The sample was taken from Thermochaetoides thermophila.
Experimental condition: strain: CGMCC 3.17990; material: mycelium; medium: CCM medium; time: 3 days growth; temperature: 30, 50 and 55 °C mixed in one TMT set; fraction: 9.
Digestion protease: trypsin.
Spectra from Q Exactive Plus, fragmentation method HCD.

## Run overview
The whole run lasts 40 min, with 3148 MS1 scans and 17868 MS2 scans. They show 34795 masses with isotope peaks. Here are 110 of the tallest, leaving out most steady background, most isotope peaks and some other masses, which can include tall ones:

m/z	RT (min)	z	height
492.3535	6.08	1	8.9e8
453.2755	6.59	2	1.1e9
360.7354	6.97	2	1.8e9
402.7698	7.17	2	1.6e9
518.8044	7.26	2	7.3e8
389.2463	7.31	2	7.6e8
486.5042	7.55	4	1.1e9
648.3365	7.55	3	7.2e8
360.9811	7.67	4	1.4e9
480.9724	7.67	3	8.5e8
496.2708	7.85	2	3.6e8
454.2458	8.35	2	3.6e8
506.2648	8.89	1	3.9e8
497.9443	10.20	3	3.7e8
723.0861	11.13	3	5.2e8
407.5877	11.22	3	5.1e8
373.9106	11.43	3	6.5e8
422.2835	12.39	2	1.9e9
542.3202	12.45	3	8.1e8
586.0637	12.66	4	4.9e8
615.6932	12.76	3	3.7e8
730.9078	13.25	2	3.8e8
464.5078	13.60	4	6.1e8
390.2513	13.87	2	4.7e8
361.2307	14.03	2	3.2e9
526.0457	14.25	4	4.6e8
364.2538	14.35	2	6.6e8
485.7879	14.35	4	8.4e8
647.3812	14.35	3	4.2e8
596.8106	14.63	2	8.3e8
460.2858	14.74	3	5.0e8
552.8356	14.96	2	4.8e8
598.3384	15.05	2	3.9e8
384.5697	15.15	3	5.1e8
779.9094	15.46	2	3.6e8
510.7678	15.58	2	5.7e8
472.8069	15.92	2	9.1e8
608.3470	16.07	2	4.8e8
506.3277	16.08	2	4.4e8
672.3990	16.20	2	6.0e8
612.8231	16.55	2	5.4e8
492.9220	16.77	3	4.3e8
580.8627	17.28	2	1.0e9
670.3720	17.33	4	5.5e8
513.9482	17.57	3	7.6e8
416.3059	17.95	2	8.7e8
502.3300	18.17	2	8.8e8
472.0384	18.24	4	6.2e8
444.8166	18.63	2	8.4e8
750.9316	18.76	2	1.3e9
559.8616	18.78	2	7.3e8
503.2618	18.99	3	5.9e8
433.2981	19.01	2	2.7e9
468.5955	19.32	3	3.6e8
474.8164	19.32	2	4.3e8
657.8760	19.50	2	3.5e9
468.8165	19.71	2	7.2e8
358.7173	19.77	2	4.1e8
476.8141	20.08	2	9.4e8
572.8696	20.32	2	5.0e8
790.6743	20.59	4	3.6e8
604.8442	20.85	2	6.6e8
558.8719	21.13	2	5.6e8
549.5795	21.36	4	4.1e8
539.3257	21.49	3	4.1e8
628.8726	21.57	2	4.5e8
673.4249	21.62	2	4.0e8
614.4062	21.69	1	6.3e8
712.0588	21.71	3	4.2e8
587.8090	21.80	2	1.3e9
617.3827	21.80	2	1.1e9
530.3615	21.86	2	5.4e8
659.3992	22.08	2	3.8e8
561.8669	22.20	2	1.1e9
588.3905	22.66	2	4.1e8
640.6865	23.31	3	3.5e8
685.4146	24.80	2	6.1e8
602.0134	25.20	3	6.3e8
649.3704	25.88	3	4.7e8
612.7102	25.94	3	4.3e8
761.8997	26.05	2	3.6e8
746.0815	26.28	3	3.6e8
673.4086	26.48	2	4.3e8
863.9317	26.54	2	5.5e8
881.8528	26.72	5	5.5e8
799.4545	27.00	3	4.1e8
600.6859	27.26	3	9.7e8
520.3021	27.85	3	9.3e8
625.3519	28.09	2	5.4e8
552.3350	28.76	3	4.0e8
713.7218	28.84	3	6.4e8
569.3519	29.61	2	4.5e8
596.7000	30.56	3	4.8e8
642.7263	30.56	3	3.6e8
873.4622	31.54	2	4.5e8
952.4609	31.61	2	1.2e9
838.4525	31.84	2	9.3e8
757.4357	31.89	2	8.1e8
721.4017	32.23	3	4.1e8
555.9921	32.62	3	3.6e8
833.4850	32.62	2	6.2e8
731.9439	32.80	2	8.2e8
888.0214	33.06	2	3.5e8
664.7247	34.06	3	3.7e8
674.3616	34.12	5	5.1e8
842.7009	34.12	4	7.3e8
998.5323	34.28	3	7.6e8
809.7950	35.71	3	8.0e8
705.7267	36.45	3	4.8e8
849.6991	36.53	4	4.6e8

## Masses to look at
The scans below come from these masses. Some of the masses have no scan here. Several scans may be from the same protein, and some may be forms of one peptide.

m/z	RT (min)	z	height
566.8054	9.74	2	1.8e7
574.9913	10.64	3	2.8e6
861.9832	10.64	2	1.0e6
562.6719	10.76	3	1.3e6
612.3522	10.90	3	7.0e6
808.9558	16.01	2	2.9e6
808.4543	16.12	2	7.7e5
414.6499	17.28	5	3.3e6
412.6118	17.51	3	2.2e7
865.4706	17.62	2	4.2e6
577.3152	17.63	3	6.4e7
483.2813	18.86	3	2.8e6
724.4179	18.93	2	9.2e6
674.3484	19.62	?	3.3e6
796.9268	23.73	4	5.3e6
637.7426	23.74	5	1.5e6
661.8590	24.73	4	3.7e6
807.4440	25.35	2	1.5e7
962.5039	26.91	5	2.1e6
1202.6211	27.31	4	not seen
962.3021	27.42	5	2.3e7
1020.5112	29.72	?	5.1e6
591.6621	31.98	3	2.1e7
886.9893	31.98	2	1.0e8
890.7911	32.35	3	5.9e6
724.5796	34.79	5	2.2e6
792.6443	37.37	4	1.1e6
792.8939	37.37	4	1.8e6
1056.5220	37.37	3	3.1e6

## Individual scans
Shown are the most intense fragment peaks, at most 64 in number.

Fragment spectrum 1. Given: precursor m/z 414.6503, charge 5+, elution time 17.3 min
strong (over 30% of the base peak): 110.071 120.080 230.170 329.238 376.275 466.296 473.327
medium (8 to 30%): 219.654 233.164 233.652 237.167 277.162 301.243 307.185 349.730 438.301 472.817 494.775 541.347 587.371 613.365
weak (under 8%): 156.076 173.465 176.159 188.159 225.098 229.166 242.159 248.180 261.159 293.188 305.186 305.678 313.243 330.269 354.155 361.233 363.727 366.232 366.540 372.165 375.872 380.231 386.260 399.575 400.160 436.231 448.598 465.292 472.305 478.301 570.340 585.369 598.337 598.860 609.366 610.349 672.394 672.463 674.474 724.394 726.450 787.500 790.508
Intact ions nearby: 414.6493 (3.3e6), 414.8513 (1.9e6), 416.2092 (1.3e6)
Identified fragments:
  230.170 intact tag
  466.296 b2
  120.080 F immonium
  473.327 y2
  110.071 H immonium
  329.238 b1
  376.275 y1
  613.365 b3
  472.817 y4²⁺
  307.185 b3²⁺
  233.164 int. FI-CO
  301.243 a1
  233.652 b2²⁺
  494.775 b6²⁺
  541.347 y5²⁺
  237.167 y2²⁺
  438.301 a2
  587.371 y3
  598.860 y6²⁺
  672.394 y7²⁺
  726.450 b4
  375.872 b7³⁺
  363.727 b4²⁺
  472.305 int. K(+229.16)N
  261.159 int. FI
  361.233 y5³⁺
  448.598 y7³⁺
  400.160 int. FN(+0.98)H
  610.349 int. N(+0.98)HK(+229.16)
  585.369 a3
  399.575 y6³⁺
  609.366 int. HK(+229.16)N
  570.340 y3-NH3
  724.394 int. N(+0.98)HK(+229.16)N
Plausible peptides:
  (+229.16)-VHFIFN(+0.98)HK(+229.16)NPK(+229.16) (prob. 99%)
Source protein: Calnexin-like protein (CTHT_0053590, G0SBH4, Chaetomium thermophilum)

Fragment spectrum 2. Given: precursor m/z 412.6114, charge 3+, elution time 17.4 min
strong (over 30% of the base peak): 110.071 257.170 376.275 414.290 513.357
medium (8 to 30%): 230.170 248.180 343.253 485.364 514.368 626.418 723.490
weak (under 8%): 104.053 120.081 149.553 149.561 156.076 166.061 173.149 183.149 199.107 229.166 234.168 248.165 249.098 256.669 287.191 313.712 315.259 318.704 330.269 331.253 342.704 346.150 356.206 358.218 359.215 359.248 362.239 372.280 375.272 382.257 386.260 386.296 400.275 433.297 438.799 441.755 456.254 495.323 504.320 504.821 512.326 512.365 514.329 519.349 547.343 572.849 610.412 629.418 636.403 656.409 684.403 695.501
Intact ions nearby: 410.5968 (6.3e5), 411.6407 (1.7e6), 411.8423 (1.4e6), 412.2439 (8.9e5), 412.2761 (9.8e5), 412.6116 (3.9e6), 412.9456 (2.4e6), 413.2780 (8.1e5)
Identified fragments:
  513.357 b3
  414.290 b2
  376.275 y1
  110.071 H immonium
  257.170 y2²⁺
  230.170 intact tag
  343.253 b1
  723.490 b5
  485.364 a3
  626.418 y3
  315.259 a1
  610.412 b4
  695.501 a5
  386.296 a2
  362.239 y4²⁺
  495.323 y2-H2O
  313.712 y3²⁺
  359.248 y1-NH3
Plausible peptides:
  (+229.16)-IAVPIHK(+229.16) (prob. 99%)
Source protein: Actin cytoskeleton-regulatory complex protein SLA1 (CTHT_0003190, G0RZJ6, Chaetomium thermophilum)

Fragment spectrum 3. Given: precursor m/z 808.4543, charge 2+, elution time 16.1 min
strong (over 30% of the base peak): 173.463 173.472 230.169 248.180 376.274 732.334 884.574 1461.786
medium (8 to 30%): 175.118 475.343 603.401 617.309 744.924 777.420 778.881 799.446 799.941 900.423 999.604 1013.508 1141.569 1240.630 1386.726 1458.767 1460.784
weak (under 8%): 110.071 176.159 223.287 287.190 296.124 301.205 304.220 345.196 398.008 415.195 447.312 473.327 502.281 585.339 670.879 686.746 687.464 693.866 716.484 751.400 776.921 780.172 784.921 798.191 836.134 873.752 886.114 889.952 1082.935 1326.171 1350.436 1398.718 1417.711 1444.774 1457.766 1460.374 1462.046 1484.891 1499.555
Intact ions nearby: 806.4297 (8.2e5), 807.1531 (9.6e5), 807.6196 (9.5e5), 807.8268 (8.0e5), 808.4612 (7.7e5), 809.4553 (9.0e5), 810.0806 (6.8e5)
Identified fragments:
  732.334 b5
  884.574 y6
  230.169 intact tag
  376.274 y1
  617.309 b4
  999.604 y7
  799.941 precursor-NH3²⁺
  475.343 y2
  603.401 y3
  799.446 precursor-H2O²⁺
  1013.508 b8
  1141.569 b9
  1240.630 b10
  900.423 b7
  287.190 b1
  502.281 b3
  716.484 y4
Plausible peptides:
  (+229.16)-GSQDDPALQVK(+229.16) (prob. 99%)
Source protein: Carboxypeptidase-like protein (CTHT_0035720, G0S708, Chaetomium thermophilum)

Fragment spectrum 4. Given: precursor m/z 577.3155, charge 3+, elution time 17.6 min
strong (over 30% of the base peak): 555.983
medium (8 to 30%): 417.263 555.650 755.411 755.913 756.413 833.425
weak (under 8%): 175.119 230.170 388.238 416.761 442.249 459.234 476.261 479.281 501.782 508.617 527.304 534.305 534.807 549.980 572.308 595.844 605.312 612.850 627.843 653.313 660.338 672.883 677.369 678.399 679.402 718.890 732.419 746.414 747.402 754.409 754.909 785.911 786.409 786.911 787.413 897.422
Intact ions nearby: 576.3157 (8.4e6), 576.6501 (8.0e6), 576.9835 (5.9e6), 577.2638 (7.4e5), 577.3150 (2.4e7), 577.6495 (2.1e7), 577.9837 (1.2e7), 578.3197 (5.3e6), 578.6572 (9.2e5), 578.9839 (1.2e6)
Identified fragments:
  555.983 precursor-CH4SO³⁺
  417.263 y5²⁺
  833.425 b5-CH4SO
  230.170 intact tag
  175.119 y1
  476.261 y4
  677.369 y9²⁺
  459.234 y4-NH3
  627.843 b6²⁺
  612.850 y8²⁺
  897.422 b5
  442.249 b2-CH4SO
  605.312 b3-CH4SO
Plausible peptides:
  (+229.16)-M(+15.99)EYLDK(+229.16)PGFR (prob. 99%)
Source protein: Putative nucleosome assembly protein (CTHT_0028090, G0S7G8, Chaetomium thermophilum)

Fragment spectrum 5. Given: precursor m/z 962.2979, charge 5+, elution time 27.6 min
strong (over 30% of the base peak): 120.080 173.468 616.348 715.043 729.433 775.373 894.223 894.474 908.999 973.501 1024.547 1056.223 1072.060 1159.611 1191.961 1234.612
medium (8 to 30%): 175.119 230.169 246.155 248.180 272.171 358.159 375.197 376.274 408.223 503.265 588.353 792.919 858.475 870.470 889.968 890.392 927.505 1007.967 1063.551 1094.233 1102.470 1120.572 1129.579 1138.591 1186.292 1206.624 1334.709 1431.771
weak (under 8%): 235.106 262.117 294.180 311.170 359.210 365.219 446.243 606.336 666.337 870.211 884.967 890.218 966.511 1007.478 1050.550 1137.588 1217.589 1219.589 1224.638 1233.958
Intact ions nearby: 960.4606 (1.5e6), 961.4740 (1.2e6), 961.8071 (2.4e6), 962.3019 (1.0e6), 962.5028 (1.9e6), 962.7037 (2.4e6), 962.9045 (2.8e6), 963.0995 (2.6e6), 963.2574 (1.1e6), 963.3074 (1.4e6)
Identified fragments:
  973.501 b7
  1072.060 y14²⁺
  616.348 b4
  729.433 b5
  1234.612 b9
  120.080 F immonium
  1056.223 y21³⁺
  715.043 y14³⁺
  1191.961 y25³⁺
  908.999 y11²⁺
  1159.611 y24³⁺
  775.373 y6
  1120.572 b8
  858.475 b6
  230.169 intact tag
  375.197 y3
  890.392 y7
  246.155 y2
  1094.233 y22³⁺
  408.223 int. NPPV
  503.265 b3
  175.119 y1
  1129.579 y15²⁺
  1102.470 y9
  358.159 int. LED
  1206.624 a9
  1063.551 y14-NH3²⁺
  588.353 a4
  966.511 y12²⁺
  606.336 y11³⁺
  1217.589 b9-NH3
  262.117 int. FN
  294.180 int. PPV
  359.210 b1
  311.170 int. PVN
Plausible peptides:
  (+229.16)-EGSLLEDFNPPVNPPK(+229.16)EIDDPNDK(+229.16)K(+229.16)PDDWVDEAR (prob. 98%)
Source protein: Calnexin-like protein (CTHT_0053590, G0SBH4, Chaetomium thermophilum)

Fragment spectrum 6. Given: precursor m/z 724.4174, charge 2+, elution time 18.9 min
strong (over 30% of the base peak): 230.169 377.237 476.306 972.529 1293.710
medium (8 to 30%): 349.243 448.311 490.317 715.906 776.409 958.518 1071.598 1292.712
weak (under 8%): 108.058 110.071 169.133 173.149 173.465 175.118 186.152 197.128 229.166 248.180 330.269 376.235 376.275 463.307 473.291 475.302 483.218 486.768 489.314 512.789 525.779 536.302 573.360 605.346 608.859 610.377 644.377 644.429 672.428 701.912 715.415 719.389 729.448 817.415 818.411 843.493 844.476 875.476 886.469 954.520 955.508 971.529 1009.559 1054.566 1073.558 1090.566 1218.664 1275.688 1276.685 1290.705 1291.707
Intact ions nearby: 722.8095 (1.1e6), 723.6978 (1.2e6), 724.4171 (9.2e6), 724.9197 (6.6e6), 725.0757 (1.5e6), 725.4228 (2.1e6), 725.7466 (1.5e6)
Identified fragments:
  972.529 y7
  377.237 b1
  476.306 b2
  230.169 intact tag
  490.317 y2
  776.409 y5
  448.311 a2
  1071.598 y8
  349.243 a1
  958.518 b7
  715.906 precursor-NH3²⁺
  955.508 y7-NH3
  376.275 y1
  875.476 y6
  672.428 b4
  486.768 y7²⁺
  719.389 y4
  954.520 y7-H2O
  605.346 y3
  573.360 b3
  169.133 int. VP-CO
  483.218 int. PVGND
  644.429 a4
  843.493 b6
  536.302 y8²⁺
  729.448 b5
  473.291 y2-NH3
  715.415 precursor-H2O²⁺
  197.128 int. VP
Plausible peptides:
  (+229.16)-FVPVGNDNK(+229.16) (prob. 99%)
Source protein: Fumarylacetoacetase-like C-terminal domain-containing protein (CTHT_0034080, G0S640, Chaetomium thermophilum)

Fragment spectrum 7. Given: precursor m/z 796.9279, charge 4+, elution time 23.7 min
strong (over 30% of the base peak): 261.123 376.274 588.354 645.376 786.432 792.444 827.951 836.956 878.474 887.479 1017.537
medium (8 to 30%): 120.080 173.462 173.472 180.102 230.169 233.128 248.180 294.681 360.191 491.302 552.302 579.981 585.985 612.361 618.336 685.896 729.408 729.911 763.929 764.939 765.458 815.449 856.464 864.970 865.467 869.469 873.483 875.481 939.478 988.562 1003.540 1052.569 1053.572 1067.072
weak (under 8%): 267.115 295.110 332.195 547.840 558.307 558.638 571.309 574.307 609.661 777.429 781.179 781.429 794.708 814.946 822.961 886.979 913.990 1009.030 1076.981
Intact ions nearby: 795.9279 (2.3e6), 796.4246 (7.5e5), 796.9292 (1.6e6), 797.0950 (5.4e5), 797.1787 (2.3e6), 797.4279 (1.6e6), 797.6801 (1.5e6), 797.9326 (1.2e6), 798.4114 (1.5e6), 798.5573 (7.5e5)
Identified fragments:
  645.376 y4
  588.354 y3
  887.479 b11²⁺
  792.444 y5
  878.474 b11-H2O²⁺
  376.274 y1
  1017.537 b13²⁺
  786.432 b9²⁺
  261.123 int. PY
  836.956 b10²⁺
  827.951 b10-H2O²⁺
  233.128 int. PY-CO
  360.191 int. PYV
  875.481 y6-CH4SO
  939.478 y6
  230.169 intact tag
  1067.072 b14²⁺
  294.681 y3²⁺
  685.896 b7²⁺
  612.361 b6²⁺
  1053.572 y7 13C
  1052.569 y7
  729.911 b8²⁺ 13C
  491.302 y2
  729.408 b8²⁺
  120.080 F immonium
  988.562 y7-CH4SO
  558.638 b10³⁺ 13C
  777.429 b9-H2O²⁺
  295.110 int. M(+15.99)F
  267.115 int. M(+15.99)F-CO
  1009.030 b13-NH3²⁺
  547.840 b5²⁺
  558.307 b10³⁺
Plausible peptides:
  (+229.16)-K(+229.16)LHQEEFSNTTPYVIM(+15.99)FGPDK(+229.16) (prob. 99%)
Source protein: Calnexin-like protein (CTHT_0053590, G0SBH4, Chaetomium thermophilum)

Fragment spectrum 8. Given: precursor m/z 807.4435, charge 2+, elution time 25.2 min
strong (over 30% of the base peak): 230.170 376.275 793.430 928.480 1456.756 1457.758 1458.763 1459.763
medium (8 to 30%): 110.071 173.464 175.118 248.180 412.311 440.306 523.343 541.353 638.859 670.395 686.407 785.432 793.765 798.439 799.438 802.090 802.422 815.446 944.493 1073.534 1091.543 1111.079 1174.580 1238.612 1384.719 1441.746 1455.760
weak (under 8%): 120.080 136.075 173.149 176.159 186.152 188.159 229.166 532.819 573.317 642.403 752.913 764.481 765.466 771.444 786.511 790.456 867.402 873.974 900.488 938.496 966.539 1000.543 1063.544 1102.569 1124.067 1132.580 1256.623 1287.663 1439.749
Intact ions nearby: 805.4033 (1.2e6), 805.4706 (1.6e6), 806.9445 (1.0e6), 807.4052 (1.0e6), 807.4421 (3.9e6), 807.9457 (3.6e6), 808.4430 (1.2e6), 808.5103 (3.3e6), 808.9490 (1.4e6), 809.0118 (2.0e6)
Identified fragments:
  230.170 intact tag
  376.275 y1
  928.480 b6
  1174.580 y7
  440.306 b2
  686.407 y3
  1091.543 b7
  523.343 y2
  799.438 b5
  815.446 y4
  798.439 precursor-H2O²⁺
  1073.534 y6
  944.493 y5
  670.395 b4
  541.353 b3
  1238.612 b8
  412.311 a2
  1287.663 y8
  120.080 F immonium
  136.075 Y immonium
  900.488 a6
  1063.544 a7
  771.444 a5
  642.403 a4
Plausible peptides:
  (+229.16)-PLTEEEYFK(+229.16) (prob. 99%)
Source protein: Putative farnesyl pyrophosphate protein (CTHT_0028580, G0S7R8, Chaetomium thermophilum)

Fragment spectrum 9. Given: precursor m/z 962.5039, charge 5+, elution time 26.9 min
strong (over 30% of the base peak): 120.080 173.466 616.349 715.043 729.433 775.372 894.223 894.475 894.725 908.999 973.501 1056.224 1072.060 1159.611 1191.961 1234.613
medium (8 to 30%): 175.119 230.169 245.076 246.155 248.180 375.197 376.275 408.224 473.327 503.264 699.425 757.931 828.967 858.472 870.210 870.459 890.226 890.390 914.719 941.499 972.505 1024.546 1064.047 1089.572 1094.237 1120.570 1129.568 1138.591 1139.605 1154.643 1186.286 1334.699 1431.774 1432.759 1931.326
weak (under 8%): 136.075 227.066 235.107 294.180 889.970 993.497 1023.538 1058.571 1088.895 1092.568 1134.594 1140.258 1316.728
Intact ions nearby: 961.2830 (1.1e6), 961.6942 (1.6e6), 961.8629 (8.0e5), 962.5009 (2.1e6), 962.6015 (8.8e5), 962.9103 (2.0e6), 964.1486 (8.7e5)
Identified fragments:
  973.501 b7
  1072.060 y14²⁺
  616.349 b4
  120.080 F immonium
  729.433 b5
  1234.613 b9
  1191.961 y25³⁺
  1056.224 y21³⁺
  1159.611 y24³⁺
  715.043 y14³⁺
  908.999 y11²⁺
  775.372 y6
  858.472 b6
  230.169 intact tag
  375.197 y3
  1120.570 b8
  246.155 y2
  1129.568 y15²⁺
  408.224 int. NPPV
  890.390 y7
  503.264 b3
  175.119 y1
  1094.237 y22³⁺
  245.076 int. ED
  294.180 int. PPV
  227.066 int. ED-H2O
  1092.568 a8
  1023.538 y13²⁺
Plausible peptides:
  (+229.16)-EGSLLEDFNPPVNPPK(+229.16)EIDDPNDK(+229.16)K(+229.16)PDDWVDEAR at M+1 (prob. 95%)
Source protein: Calnexin-like protein (CTHT_0053590, G0SBH4, Chaetomium thermophilum)

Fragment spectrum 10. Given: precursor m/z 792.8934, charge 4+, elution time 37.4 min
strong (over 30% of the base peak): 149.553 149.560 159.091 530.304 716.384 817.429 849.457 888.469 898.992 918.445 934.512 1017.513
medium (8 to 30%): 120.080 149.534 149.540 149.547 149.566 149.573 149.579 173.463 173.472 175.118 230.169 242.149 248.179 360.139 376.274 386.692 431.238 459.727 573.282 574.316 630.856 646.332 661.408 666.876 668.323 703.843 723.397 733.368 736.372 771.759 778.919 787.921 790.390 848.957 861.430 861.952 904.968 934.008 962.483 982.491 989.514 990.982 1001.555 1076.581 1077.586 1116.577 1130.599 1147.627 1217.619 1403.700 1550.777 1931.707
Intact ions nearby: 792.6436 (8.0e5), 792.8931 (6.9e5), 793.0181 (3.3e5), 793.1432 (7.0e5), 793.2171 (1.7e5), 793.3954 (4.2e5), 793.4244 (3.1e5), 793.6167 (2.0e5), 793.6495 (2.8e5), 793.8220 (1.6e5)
Identified fragments:
  918.445 b8
  1017.513 b9
  817.429 y6
  888.469 y7
  716.384 y5
  159.091 W immonium
  530.304 y4
  431.238 y3
  861.430 b7
  1130.599 b10
  120.080 F immonium
  790.390 b6
  1217.619 y10
  1116.577 y9
  175.118 y1
  1403.700 y11
  646.332 b4
  733.368 b5
  242.149 int. LQ
  230.169 intact tag
  1001.555 y8
  989.514 a9
  1550.777 y12
  360.139 int. TEE
Plausible peptides:
  (+229.16)-NNSTSGAGVLQTEEFWTDLATWVQQR at M+1 (prob. 98%)
Source protein: Ubiquitin-like domain-containing protein (CTHT_0006060, G0RYB1, Chaetomium thermophilum)

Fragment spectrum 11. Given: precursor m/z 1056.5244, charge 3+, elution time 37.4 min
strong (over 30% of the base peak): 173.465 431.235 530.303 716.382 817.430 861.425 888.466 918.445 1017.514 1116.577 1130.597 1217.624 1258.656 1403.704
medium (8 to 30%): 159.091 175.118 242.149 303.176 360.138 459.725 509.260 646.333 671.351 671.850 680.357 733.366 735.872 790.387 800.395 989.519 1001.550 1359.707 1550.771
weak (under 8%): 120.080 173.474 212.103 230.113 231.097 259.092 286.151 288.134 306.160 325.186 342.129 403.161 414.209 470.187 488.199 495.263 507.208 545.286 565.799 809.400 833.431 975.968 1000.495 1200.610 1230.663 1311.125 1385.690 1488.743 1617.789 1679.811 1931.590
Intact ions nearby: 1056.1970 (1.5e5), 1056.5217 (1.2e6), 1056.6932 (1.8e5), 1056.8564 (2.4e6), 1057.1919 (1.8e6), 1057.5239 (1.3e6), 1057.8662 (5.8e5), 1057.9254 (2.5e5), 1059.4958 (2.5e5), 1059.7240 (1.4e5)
Identified fragments:
  1017.514 b9
  918.445 b8
  1130.597 b10
  817.430 y6
  1217.624 y10
  888.466 y7
  1258.656 b11
  1116.577 y9
  431.235 y3
  716.382 y5
  530.303 y4
  1403.704 y11
  861.425 b7
  1001.550 y8
  159.091 W immonium
  989.519 a9
  303.176 y2
  175.118 y1
  733.366 b5
  646.333 b4
  790.387 b6
  360.138 int. TEE
  242.149 int. LQ
  1550.771 y12
  1359.707 b12
  212.103 int. QT-H2O
  1617.789 b14
  231.097 int. TE
  545.286 b3
  488.199 int. QTEE
  1488.743 b13
  414.209 y3-NH3
  833.431 a7
  342.129 int. TEE-H2O
  1385.690 y11-H2O
  286.151 y2-NH3
  507.208 int. TEEF
  259.092 int. EE
  403.161 int. WTD
  120.080 F immonium
  288.134 int. WT
  230.113 int. QT
  1230.663 a11
  1000.495 b9-NH3
  1679.811 y13
Plausible peptides:
  (+229.16)-NNSTSGAGVLQTEEFWTDLATWVQQR (prob. 99%)
Source protein: Ubiquitin-like domain-containing protein (CTHT_0006060, G0RYB1, Chaetomium thermophilum)

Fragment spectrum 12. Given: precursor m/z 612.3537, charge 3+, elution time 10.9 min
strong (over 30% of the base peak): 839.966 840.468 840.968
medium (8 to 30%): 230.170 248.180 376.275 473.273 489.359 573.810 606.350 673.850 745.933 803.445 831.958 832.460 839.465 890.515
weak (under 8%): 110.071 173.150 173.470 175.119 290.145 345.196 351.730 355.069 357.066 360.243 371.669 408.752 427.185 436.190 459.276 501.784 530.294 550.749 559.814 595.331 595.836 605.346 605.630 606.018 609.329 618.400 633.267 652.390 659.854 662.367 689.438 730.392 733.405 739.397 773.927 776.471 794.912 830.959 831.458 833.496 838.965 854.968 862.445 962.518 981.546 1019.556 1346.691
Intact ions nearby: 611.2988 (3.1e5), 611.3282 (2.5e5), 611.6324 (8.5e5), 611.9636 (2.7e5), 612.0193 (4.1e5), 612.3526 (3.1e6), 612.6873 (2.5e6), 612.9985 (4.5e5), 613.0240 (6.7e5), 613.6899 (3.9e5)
Identified fragments:
  673.850 b9²⁺
  606.350 precursor-H2O³⁺
  376.275 y1
  230.170 intact tag
  745.933 y10²⁺
  473.273 b4²⁺
  489.359 y2
  573.810 b7²⁺
  890.515 y7
  730.392 b10²⁺
  618.400 y3
  689.438 y4
  609.329 b8²⁺
  345.196 b1
  530.294 b6²⁺
  501.784 b5²⁺
  833.496 y6
  776.471 y5
  408.752 b3²⁺
  1019.556 y8
  351.730 b2²⁺
  1346.691 b9
Plausible peptides:
  (+229.16)-DK(+229.16)NEGGSAEIK(+229.16) (prob. 99%)
Source protein: Gag1-like clamp domain-containing protein (CTHT_0004930, G0RY03, Chaetomium thermophilum)

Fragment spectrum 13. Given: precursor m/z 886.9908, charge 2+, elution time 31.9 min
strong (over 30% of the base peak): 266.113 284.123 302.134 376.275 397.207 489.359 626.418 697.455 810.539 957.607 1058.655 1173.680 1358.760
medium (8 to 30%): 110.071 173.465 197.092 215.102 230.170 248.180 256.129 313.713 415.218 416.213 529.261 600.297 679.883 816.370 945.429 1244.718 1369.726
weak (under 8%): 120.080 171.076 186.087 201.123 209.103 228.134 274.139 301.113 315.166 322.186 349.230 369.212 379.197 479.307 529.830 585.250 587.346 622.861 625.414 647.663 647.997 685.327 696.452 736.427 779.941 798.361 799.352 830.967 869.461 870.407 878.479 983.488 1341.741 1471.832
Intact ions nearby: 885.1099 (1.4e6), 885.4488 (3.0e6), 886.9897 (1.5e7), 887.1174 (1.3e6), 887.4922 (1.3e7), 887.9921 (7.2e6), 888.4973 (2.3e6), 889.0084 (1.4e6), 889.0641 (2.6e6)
Identified fragments:
  284.123 b3-H2O
  626.418 y3
  376.275 y1
  697.455 y4
  489.359 y2
  810.539 y5
  397.207 b4-H2O
  1173.680 y8
  302.134 b3
  957.607 y6
  1358.760 y10
  1058.655 y7
  600.297 b6
  1244.718 y9
  230.170 intact tag
  197.092 b2-H2O
  415.218 b4
  215.102 b2
  816.370 b8
  529.261 b5
  416.213 int. TSLN
  945.429 b9-H2O
  679.883 y10²⁺
  110.071 H immonium
  1341.741 y10-NH3
  315.166 int. SLN
  529.830 y7²⁺
  1471.832 y11
  622.861 y9²⁺
  878.479 precursor-NH3²⁺
  301.113 int. NAD
  120.080 F immonium
  201.123 int. SL
  799.352 b8-NH3
  779.941 y12²⁺
  186.087 int. NA
  798.361 b8-H2O
  736.427 y11²⁺
  209.103 int. AH
  587.346 y8²⁺
  322.186 int. LAH
  274.139 a3
  228.134 int. LN
Plausible peptides:
  (+42.01)-ATSLNADTFLAHIK(+229.16) (prob. 99%)
Source protein: Putative nitroreductase family protein (CTHT_0068060, G0SGZ0, Chaetomium thermophilum)

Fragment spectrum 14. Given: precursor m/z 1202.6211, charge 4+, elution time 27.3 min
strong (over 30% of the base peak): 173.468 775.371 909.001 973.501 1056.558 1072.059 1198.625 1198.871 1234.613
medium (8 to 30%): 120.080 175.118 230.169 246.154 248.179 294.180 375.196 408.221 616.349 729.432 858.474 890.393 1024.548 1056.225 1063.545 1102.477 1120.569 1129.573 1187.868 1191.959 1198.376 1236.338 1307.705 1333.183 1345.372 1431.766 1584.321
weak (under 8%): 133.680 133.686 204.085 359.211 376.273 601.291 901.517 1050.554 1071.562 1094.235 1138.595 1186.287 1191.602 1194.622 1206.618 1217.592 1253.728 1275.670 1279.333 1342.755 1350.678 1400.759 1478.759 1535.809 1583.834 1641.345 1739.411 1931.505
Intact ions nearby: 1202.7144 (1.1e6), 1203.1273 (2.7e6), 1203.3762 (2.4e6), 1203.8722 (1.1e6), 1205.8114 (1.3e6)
Same neutral mass as scan 5, in a different charge state and at about the same time. Recurring here: that scan's y7, y9, y11²⁺, y14²⁺, y15²⁺, y21³⁺, y22³⁺ and y25³⁺.
Identified fragments:
  1072.059 y14²⁺
  1234.613 b9
  973.501 b7
  1056.558 y21³⁺ 13C
  1198.871 precursor-NH3⁴⁺ 13C2
  1198.625 precursor-NH3⁴⁺ 13C
  775.371 y6
  909.001 y11²⁺
  1333.183 b20²⁺
  375.196 y3
  729.432 b5
  1191.959 y25³⁺
  1120.569 b8
  1198.376 precursor-NH3⁴⁺
  1056.225 y21³⁺
  616.349 b4
  408.221 int. NPPV
  230.169 intact tag
  858.474 b6
  1129.573 y15²⁺
  890.393 y7
  120.080 F immonium
  246.154 y2
  1102.477 y9
  175.118 y1
  1063.545 y14-NH3²⁺
  294.180 int. PPV
  1583.834 y21²⁺
  1206.618 a9
  1275.670 b19²⁺
  1094.235 y22³⁺
  1217.592 b9-NH3
  359.211 b1
Plausible peptides:
  (+229.16)-EGSLLEDFNPPVNPPK(+229.16)EIDDPNDK(+229.16)K(+229.16)PDDWVDEAR (prob. 99%)
Source protein: Calnexin-like protein (CTHT_0053590, G0SBH4, Chaetomium thermophilum)

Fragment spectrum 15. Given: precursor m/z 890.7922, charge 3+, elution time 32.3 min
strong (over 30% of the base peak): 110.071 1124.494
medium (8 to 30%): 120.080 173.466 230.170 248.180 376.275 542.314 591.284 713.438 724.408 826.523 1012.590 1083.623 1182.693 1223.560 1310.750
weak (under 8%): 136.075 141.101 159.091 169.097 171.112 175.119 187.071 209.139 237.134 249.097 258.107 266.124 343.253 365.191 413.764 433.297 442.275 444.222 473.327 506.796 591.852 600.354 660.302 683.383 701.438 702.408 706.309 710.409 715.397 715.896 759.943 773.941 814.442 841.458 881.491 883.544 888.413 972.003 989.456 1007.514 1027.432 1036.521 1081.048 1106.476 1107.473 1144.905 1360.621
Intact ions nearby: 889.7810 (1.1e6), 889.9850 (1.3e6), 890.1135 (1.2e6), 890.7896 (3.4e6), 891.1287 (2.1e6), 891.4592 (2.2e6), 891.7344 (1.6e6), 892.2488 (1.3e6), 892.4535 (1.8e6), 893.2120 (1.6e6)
Identified fragments:
  1124.494 y10
  110.071 H immonium
  591.284 y5
  1310.750 b10
  1083.623 b8
  724.408 b11²⁺
  1182.693 b9
  230.170 intact tag
  713.438 b4
  826.523 b5
  1012.590 b7
  1223.560 y11
  120.080 F immonium
  773.941 b12²⁺
  883.544 b6
  600.354 b3
  175.119 y1
  1360.621 y12
  706.309 y6
  1107.473 y10-NH3
  1106.476 y10-H2O
  237.134 int. HV
  209.139 int. HV-CO
  187.071 int. GE
  266.124 int. QH
  343.253 b1
  715.896 b11-NH3²⁺
  258.107 int. QE
  365.191 int. VQH
  715.397 b11-H2O²⁺
  171.112 int. IG
Plausible peptides:
  (+229.16)-IQEIIGEAVQHVPSSFN(+0.98)SQSNR (prob. 95%)
Source protein: Putative nitroreductase family protein (CTHT_0068060, G0SGZ0, Chaetomium thermophilum)

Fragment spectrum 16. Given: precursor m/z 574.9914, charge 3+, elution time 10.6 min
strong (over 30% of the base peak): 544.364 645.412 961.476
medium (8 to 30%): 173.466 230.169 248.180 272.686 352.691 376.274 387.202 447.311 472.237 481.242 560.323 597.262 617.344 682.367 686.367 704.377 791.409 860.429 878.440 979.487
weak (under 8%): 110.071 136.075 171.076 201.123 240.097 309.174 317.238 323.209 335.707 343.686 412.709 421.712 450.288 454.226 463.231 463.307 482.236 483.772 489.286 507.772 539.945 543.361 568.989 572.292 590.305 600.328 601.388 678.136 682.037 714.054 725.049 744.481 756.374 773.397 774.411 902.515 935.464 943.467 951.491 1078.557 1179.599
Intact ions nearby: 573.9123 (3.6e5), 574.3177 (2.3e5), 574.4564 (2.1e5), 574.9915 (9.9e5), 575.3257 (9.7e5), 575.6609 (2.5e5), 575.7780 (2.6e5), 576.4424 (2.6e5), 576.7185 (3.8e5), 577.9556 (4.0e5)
Identified fragments:
  544.364 y3
  645.412 y4
  961.476 b9-H2O
  272.686 y3²⁺
  447.311 y2
  376.274 y1
  979.487 b9
  704.377 b6
  617.344 b5
  791.409 b7
  230.169 intact tag
  860.429 b8-H2O
  560.323 b4
  878.440 b8
  686.367 b6-H2O
  323.209 y4²⁺
  744.481 y5
  773.397 b7-H2O
  1078.557 b10
  201.123 int. TV
  1179.599 b11
  489.286 b3
  568.989 precursor-H2O³⁺
  951.491 a9
Plausible peptides:
  (+229.16)-ASTAGSSSTVTPAK(+229.16) (prob. 99%)
Source protein: General negative regulator of transcription subunit (CTHT_0046170, G0S9K1, Chaetomium thermophilum)

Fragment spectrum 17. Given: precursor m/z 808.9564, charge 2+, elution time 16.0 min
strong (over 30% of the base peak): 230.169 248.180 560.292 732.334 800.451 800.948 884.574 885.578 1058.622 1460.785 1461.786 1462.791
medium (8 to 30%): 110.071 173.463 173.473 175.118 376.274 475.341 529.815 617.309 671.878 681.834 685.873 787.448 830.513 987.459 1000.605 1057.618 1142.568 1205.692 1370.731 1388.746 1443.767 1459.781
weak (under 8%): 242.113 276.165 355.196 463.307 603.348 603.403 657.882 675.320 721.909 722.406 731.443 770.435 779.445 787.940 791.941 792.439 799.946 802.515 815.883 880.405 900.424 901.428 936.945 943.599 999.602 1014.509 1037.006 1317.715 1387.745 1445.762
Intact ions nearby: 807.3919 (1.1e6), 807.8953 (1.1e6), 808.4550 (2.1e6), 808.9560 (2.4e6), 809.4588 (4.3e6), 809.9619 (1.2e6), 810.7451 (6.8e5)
Identified fragments:
  800.948 precursor-NH3²⁺ 13C2
  732.334 b5
  885.578 y6 13C
  230.169 intact tag
  800.451 precursor-NH3²⁺ 13C
  884.574 y6
  376.274 y1
  617.309 b4
  475.341 y2
  1000.605 y7 13C
  603.403 y3
  999.602 y7
  799.946 precursor-NH3²⁺
  901.428 b7 13C
  900.424 b7
Plausible peptides:
  (+229.16)-GSQDDPALQVK(+229.16) at M+1 (prob. 80%)
Source protein: Carboxypeptidase-like protein (CTHT_0035720, G0S708, Chaetomium thermophilum), if the peptide is right

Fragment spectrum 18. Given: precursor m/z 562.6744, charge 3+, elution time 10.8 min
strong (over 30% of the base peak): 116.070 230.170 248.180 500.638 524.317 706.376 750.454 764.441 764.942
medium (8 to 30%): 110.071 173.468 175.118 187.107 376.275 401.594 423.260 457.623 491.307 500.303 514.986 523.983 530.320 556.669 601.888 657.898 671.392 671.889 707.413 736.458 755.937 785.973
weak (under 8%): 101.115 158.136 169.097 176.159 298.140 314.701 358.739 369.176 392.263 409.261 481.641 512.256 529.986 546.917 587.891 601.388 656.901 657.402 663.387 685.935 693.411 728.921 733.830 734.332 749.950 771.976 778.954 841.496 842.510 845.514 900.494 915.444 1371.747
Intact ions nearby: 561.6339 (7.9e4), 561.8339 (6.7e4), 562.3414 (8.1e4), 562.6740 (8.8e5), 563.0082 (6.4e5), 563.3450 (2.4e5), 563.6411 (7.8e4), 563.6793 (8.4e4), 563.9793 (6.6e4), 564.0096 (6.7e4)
Identified fragments:
  230.170 intact tag
  750.454 b7²⁺
  116.070 y1
  785.973 b8²⁺
  601.888 b4²⁺
  423.260 b3²⁺
  556.669 precursor-H2O³⁺
  187.107 y2
  685.935 b6²⁺
  841.496 y6
  358.739 b2²⁺
  369.176 y4-H2O
  845.514 b3
  298.140 y3-H2O
  169.097 y2-H2O
Plausible peptides:
  (+229.16)-K(+229.16)EEK(+229.16)PAEAP (prob. 99%)
Source protein: Putative nucleosome assembly protein (CTHT_0028090, G0S7G8, Chaetomium thermophilum)

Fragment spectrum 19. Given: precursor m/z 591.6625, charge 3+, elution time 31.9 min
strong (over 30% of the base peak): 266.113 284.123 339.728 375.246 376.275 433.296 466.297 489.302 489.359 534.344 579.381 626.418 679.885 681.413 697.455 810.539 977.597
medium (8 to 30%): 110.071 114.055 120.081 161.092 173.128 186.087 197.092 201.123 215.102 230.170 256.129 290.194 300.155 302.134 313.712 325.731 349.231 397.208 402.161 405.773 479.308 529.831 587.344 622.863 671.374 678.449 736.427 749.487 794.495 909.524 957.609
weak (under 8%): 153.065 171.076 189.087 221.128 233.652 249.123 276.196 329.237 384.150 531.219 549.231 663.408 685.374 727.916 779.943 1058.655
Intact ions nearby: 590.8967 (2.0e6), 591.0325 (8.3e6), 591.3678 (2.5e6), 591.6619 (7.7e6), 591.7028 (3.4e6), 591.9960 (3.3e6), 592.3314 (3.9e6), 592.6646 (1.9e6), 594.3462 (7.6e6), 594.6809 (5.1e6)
The same neutral mass as scan 13, in a different charge state and at about the same time. Shared peaks include scan 13's y6, y7, y7²⁺, y8²⁺, y9²⁺, y10²⁺, y11²⁺ and y12²⁺.
Identified fragments:
  626.418 y3
  376.275 y1
  697.455 y4
  489.359 y2
  284.123 b3-H2O
  679.885 y10²⁺
  810.539 y5
  197.092 b2-H2O
  622.863 y9²⁺
  313.712 y3²⁺
  120.081 F immonium
  529.831 y7²⁺
  587.344 y8²⁺
  230.170 intact tag
  736.427 y11²⁺
  173.128 int. SL-CO
  215.102 b2
  671.374 y10-NH3²⁺
  957.609 y6
  349.231 y4²⁺
  302.134 b3
  405.773 y5²⁺
  110.071 H immonium
  397.208 b4-H2O
  201.123 int. SL
  479.308 y6²⁺
  186.087 int. NA
  161.092 int. TS-CO
  114.055 b1
  402.161 int. NADT
  779.943 y12²⁺
  249.123 int. TF
  171.076 int. TS-H2O
  189.087 int. TS
  221.128 int. TF-CO
  1058.655 y7
  727.916 y11-NH3²⁺
Plausible peptides:
  (+42.01)-ATSLNADTFLAHIK(+229.16) (prob. 99%)
Source protein: Putative nitroreductase family protein (CTHT_0068060, G0SGZ0, Chaetomium thermophilum)

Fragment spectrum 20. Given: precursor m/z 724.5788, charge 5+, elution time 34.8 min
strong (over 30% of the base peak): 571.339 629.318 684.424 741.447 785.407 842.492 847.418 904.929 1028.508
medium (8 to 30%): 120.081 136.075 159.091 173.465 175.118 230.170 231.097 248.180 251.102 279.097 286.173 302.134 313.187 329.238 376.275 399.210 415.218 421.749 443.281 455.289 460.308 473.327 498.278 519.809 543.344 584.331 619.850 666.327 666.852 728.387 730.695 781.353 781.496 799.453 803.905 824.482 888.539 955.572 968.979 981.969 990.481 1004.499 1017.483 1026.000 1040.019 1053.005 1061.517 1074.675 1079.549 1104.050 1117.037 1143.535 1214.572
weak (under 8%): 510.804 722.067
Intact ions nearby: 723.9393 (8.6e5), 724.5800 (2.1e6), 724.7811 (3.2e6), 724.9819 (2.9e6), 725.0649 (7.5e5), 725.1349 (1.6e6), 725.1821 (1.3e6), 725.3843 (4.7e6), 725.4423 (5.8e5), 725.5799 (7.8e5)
Identified fragments: no assignments
Plausible peptides: unidentified

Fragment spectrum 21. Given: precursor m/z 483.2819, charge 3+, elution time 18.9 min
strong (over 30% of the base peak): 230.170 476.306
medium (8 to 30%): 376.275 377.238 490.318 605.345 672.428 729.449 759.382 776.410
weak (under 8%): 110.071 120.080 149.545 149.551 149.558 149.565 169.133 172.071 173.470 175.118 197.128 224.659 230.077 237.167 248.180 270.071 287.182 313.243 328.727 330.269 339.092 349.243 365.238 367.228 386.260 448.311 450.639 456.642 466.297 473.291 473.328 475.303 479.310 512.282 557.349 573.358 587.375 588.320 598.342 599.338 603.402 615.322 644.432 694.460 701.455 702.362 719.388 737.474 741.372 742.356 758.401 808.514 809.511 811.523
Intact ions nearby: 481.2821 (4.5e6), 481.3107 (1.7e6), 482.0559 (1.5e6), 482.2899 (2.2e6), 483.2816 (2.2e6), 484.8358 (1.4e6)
The same neutral mass as scan 6, in a different charge state and at about the same time. Recurring here: scan 6's b3, b4, b5, y1, y2, y3, y4 and y5.
Identified fragments:
  476.306 b2
  230.170 intact tag
  376.275 y1
  377.238 b1
  490.318 y2
  672.428 b4
  759.382 y5-NH3
  605.345 y3
  776.410 y5
  729.449 b5
  448.311 a2
  644.432 a4
  573.358 b3
  349.243 a1
  473.291 y2-NH3
  120.080 F immonium
  172.071 int. GN
  719.388 y4
  169.133 int. VP-CO
  588.320 y3-NH3
  230.077 int. ND
  758.401 y5-H2O
  702.362 y4-NH3
  701.455 a5
  197.128 int. VP
Plausible peptides:
  (+229.16)-FVPVGNDNK(+229.16) (prob. 99%)
Source protein: Fumarylacetoacetase-like C-terminal domain-containing protein (CTHT_0034080, G0S640, Chaetomium thermophilum)

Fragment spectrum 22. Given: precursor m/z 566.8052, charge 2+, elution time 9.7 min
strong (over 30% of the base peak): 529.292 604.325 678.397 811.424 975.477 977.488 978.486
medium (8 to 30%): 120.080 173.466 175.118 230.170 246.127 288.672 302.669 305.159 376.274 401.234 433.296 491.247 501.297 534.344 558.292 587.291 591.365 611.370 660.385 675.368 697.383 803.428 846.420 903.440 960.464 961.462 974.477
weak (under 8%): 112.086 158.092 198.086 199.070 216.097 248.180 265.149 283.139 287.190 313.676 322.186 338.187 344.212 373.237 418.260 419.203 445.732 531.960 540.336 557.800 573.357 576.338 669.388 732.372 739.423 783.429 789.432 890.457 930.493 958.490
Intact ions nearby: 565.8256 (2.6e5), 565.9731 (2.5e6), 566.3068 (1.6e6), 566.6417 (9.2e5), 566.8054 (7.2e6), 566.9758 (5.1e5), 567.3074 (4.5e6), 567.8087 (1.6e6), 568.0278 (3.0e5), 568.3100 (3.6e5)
Identified fragments:
  529.292 b3
  604.325 y5
  811.424 b6
  230.170 intact tag
  175.118 y1
  558.292 precursor-NH3²⁺
  697.383 b5
  501.297 a3
  401.234 b2
  587.291 y5-NH3
  305.159 y2-NH3
  846.420 y7
  120.080 F immonium
  557.800 precursor-H2O²⁺
  158.092 y1-NH3
  958.490 b7
  419.203 y3-NH3
  930.493 a7
  669.388 a5
  732.372 y6
  322.186 y2
  287.190 b1
  283.139 int. PAN
  112.086 R-NH3 immonium
  783.429 a6
  373.237 a2
Plausible peptides:
  (+229.16)-GNQPANFR (prob. 99%)
Source protein: Cytochrome c oxidase assembly protein (CTHT_0013400, G0S1F4, Chaetomium thermophilum)

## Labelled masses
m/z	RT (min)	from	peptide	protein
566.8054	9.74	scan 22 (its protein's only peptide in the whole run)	(+229.16)-GNQPANFR	Cytochrome c oxidase assembly protein (G0S1F4) (rests on one peptide)
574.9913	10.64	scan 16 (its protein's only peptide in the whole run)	(+229.16)-ASTAGSSSTVTPAK(+229.16)	General negative regulator of transcription subunit (G0S9K1) (rests on one peptide)
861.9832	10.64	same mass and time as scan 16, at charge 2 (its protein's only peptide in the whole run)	(+229.16)-ASTAGSSSTVTPAK(+229.16)	General negative regulator of transcription subunit (G0S9K1) (rests on one peptide)
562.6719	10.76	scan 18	(+229.16)-K(+229.16)EEK(+229.16)PAEAP	Putative nucleosome assembly protein (G0S7G8)
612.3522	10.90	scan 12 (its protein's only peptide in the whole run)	(+229.16)-DK(+229.16)NEGGSAEIK(+229.16)	Gag1-like clamp domain-containing protein (G0RY03) (rests on one peptide)
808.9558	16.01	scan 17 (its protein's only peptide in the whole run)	(+229.16)-GSQDDPALQVK(+229.16) at M+1 (uncertain)	Carboxypeptidase-like protein (G0S708), if the peptide is right (rests on one peptide)
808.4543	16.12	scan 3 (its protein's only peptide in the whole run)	(+229.16)-GSQDDPALQVK(+229.16)	Carboxypeptidase-like protein (G0S708) (rests on one peptide)
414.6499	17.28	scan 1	(+229.16)-VHFIFN(+0.98)HK(+229.16)NPK(+229.16)	Calnexin-like protein (G0SBH4)
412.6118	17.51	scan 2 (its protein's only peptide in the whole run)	(+229.16)-IAVPIHK(+229.16)	Actin cytoskeleton-regulatory complex protein SLA1 (G0RZJ6) (rests on one peptide)
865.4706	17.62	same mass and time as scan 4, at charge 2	(+229.16)-M(+15.99)EYLDK(+229.16)PGFR	Putative nucleosome assembly protein (G0S7G8)
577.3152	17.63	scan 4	(+229.16)-M(+15.99)EYLDK(+229.16)PGFR	Putative nucleosome assembly protein (G0S7G8)
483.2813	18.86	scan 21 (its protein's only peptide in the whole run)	(+229.16)-FVPVGNDNK(+229.16)	Fumarylacetoacetase-like C-terminal domain-containing protein (G0S640) (rests on one peptide)
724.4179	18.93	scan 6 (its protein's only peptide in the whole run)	(+229.16)-FVPVGNDNK(+229.16)	Fumarylacetoacetase-like C-terminal domain-containing protein (G0S640) (rests on one peptide)
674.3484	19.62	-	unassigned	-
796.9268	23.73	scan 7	(+229.16)-K(+229.16)LHQEEFSNTTPYVIM(+15.99)FGPDK(+229.16)	Calnexin-like protein (G0SBH4)
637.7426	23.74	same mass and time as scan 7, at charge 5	(+229.16)-K(+229.16)LHQEEFSNTTPYVIM(+15.99)FGPDK(+229.16)	Calnexin-like protein (G0SBH4)
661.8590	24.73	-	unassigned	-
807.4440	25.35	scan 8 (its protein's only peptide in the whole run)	(+229.16)-PLTEEEYFK(+229.16)	Putative farnesyl pyrophosphate protein (G0S7R8) (rests on one peptide)
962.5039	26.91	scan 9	(+229.16)-EGSLLEDFNPPVNPPK(+229.16)EIDDPNDK(+229.16)K(+229.16)PDDWVDEAR at M+1	Calnexin-like protein (G0SBH4)
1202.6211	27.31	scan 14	(+229.16)-EGSLLEDFNPPVNPPK(+229.16)EIDDPNDK(+229.16)K(+229.16)PDDWVDEAR	Calnexin-like protein (G0SBH4)
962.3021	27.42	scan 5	(+229.16)-EGSLLEDFNPPVNPPK(+229.16)EIDDPNDK(+229.16)K(+229.16)PDDWVDEAR	Calnexin-like protein (G0SBH4)
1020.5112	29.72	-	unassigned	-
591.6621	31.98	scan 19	(+42.01)-ATSLNADTFLAHIK(+229.16)	Putative nitroreductase family protein (G0SGZ0)
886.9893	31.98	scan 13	(+42.01)-ATSLNADTFLAHIK(+229.16)	Putative nitroreductase family protein (G0SGZ0)
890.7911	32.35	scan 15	(+229.16)-IQEIIGEAVQHVPSSFN(+0.98)SQSNR	Putative nitroreductase family protein (G0SGZ0)
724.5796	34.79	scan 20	unassigned	-
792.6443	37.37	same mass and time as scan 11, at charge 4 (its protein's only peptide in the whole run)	(+229.16)-NNSTSGAGVLQTEEFWTDLATWVQQR	Ubiquitin-like domain-containing protein (G0RYB1) (rests on one peptide)
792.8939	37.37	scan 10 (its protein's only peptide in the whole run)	(+229.16)-NNSTSGAGVLQTEEFWTDLATWVQQR at M+1	Ubiquitin-like domain-containing protein (G0RYB1) (rests on one peptide)
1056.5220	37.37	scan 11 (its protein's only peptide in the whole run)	(+229.16)-NNSTSGAGVLQTEEFWTDLATWVQQR	Ubiquitin-like domain-containing protein (G0RYB1) (rests on one peptide)

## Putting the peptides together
- Scans 1, 5, 7, 9 and 14: 3 peptides of Calnexin-like protein (CTHT_0053590, G0SBH4, Chaetomium thermophilum). These scans cover residues 166-186, 193-203 and 248-281 of its 575 residues.
- Scans 4 and 18: 2 peptides of Putative nucleosome assembly protein (CTHT_0028090, G0S7G8, Chaetomium thermophilum). These scans cover residues 167-175 and 214-223 of its 408 residues.
- Scans 13, 15 and 19: 2 peptides of Putative nitroreductase family protein (CTHT_0068060, G0SGZ0, Chaetomium thermophilum). These scans cover residues 2-15 and 34-55 of its 206 residues.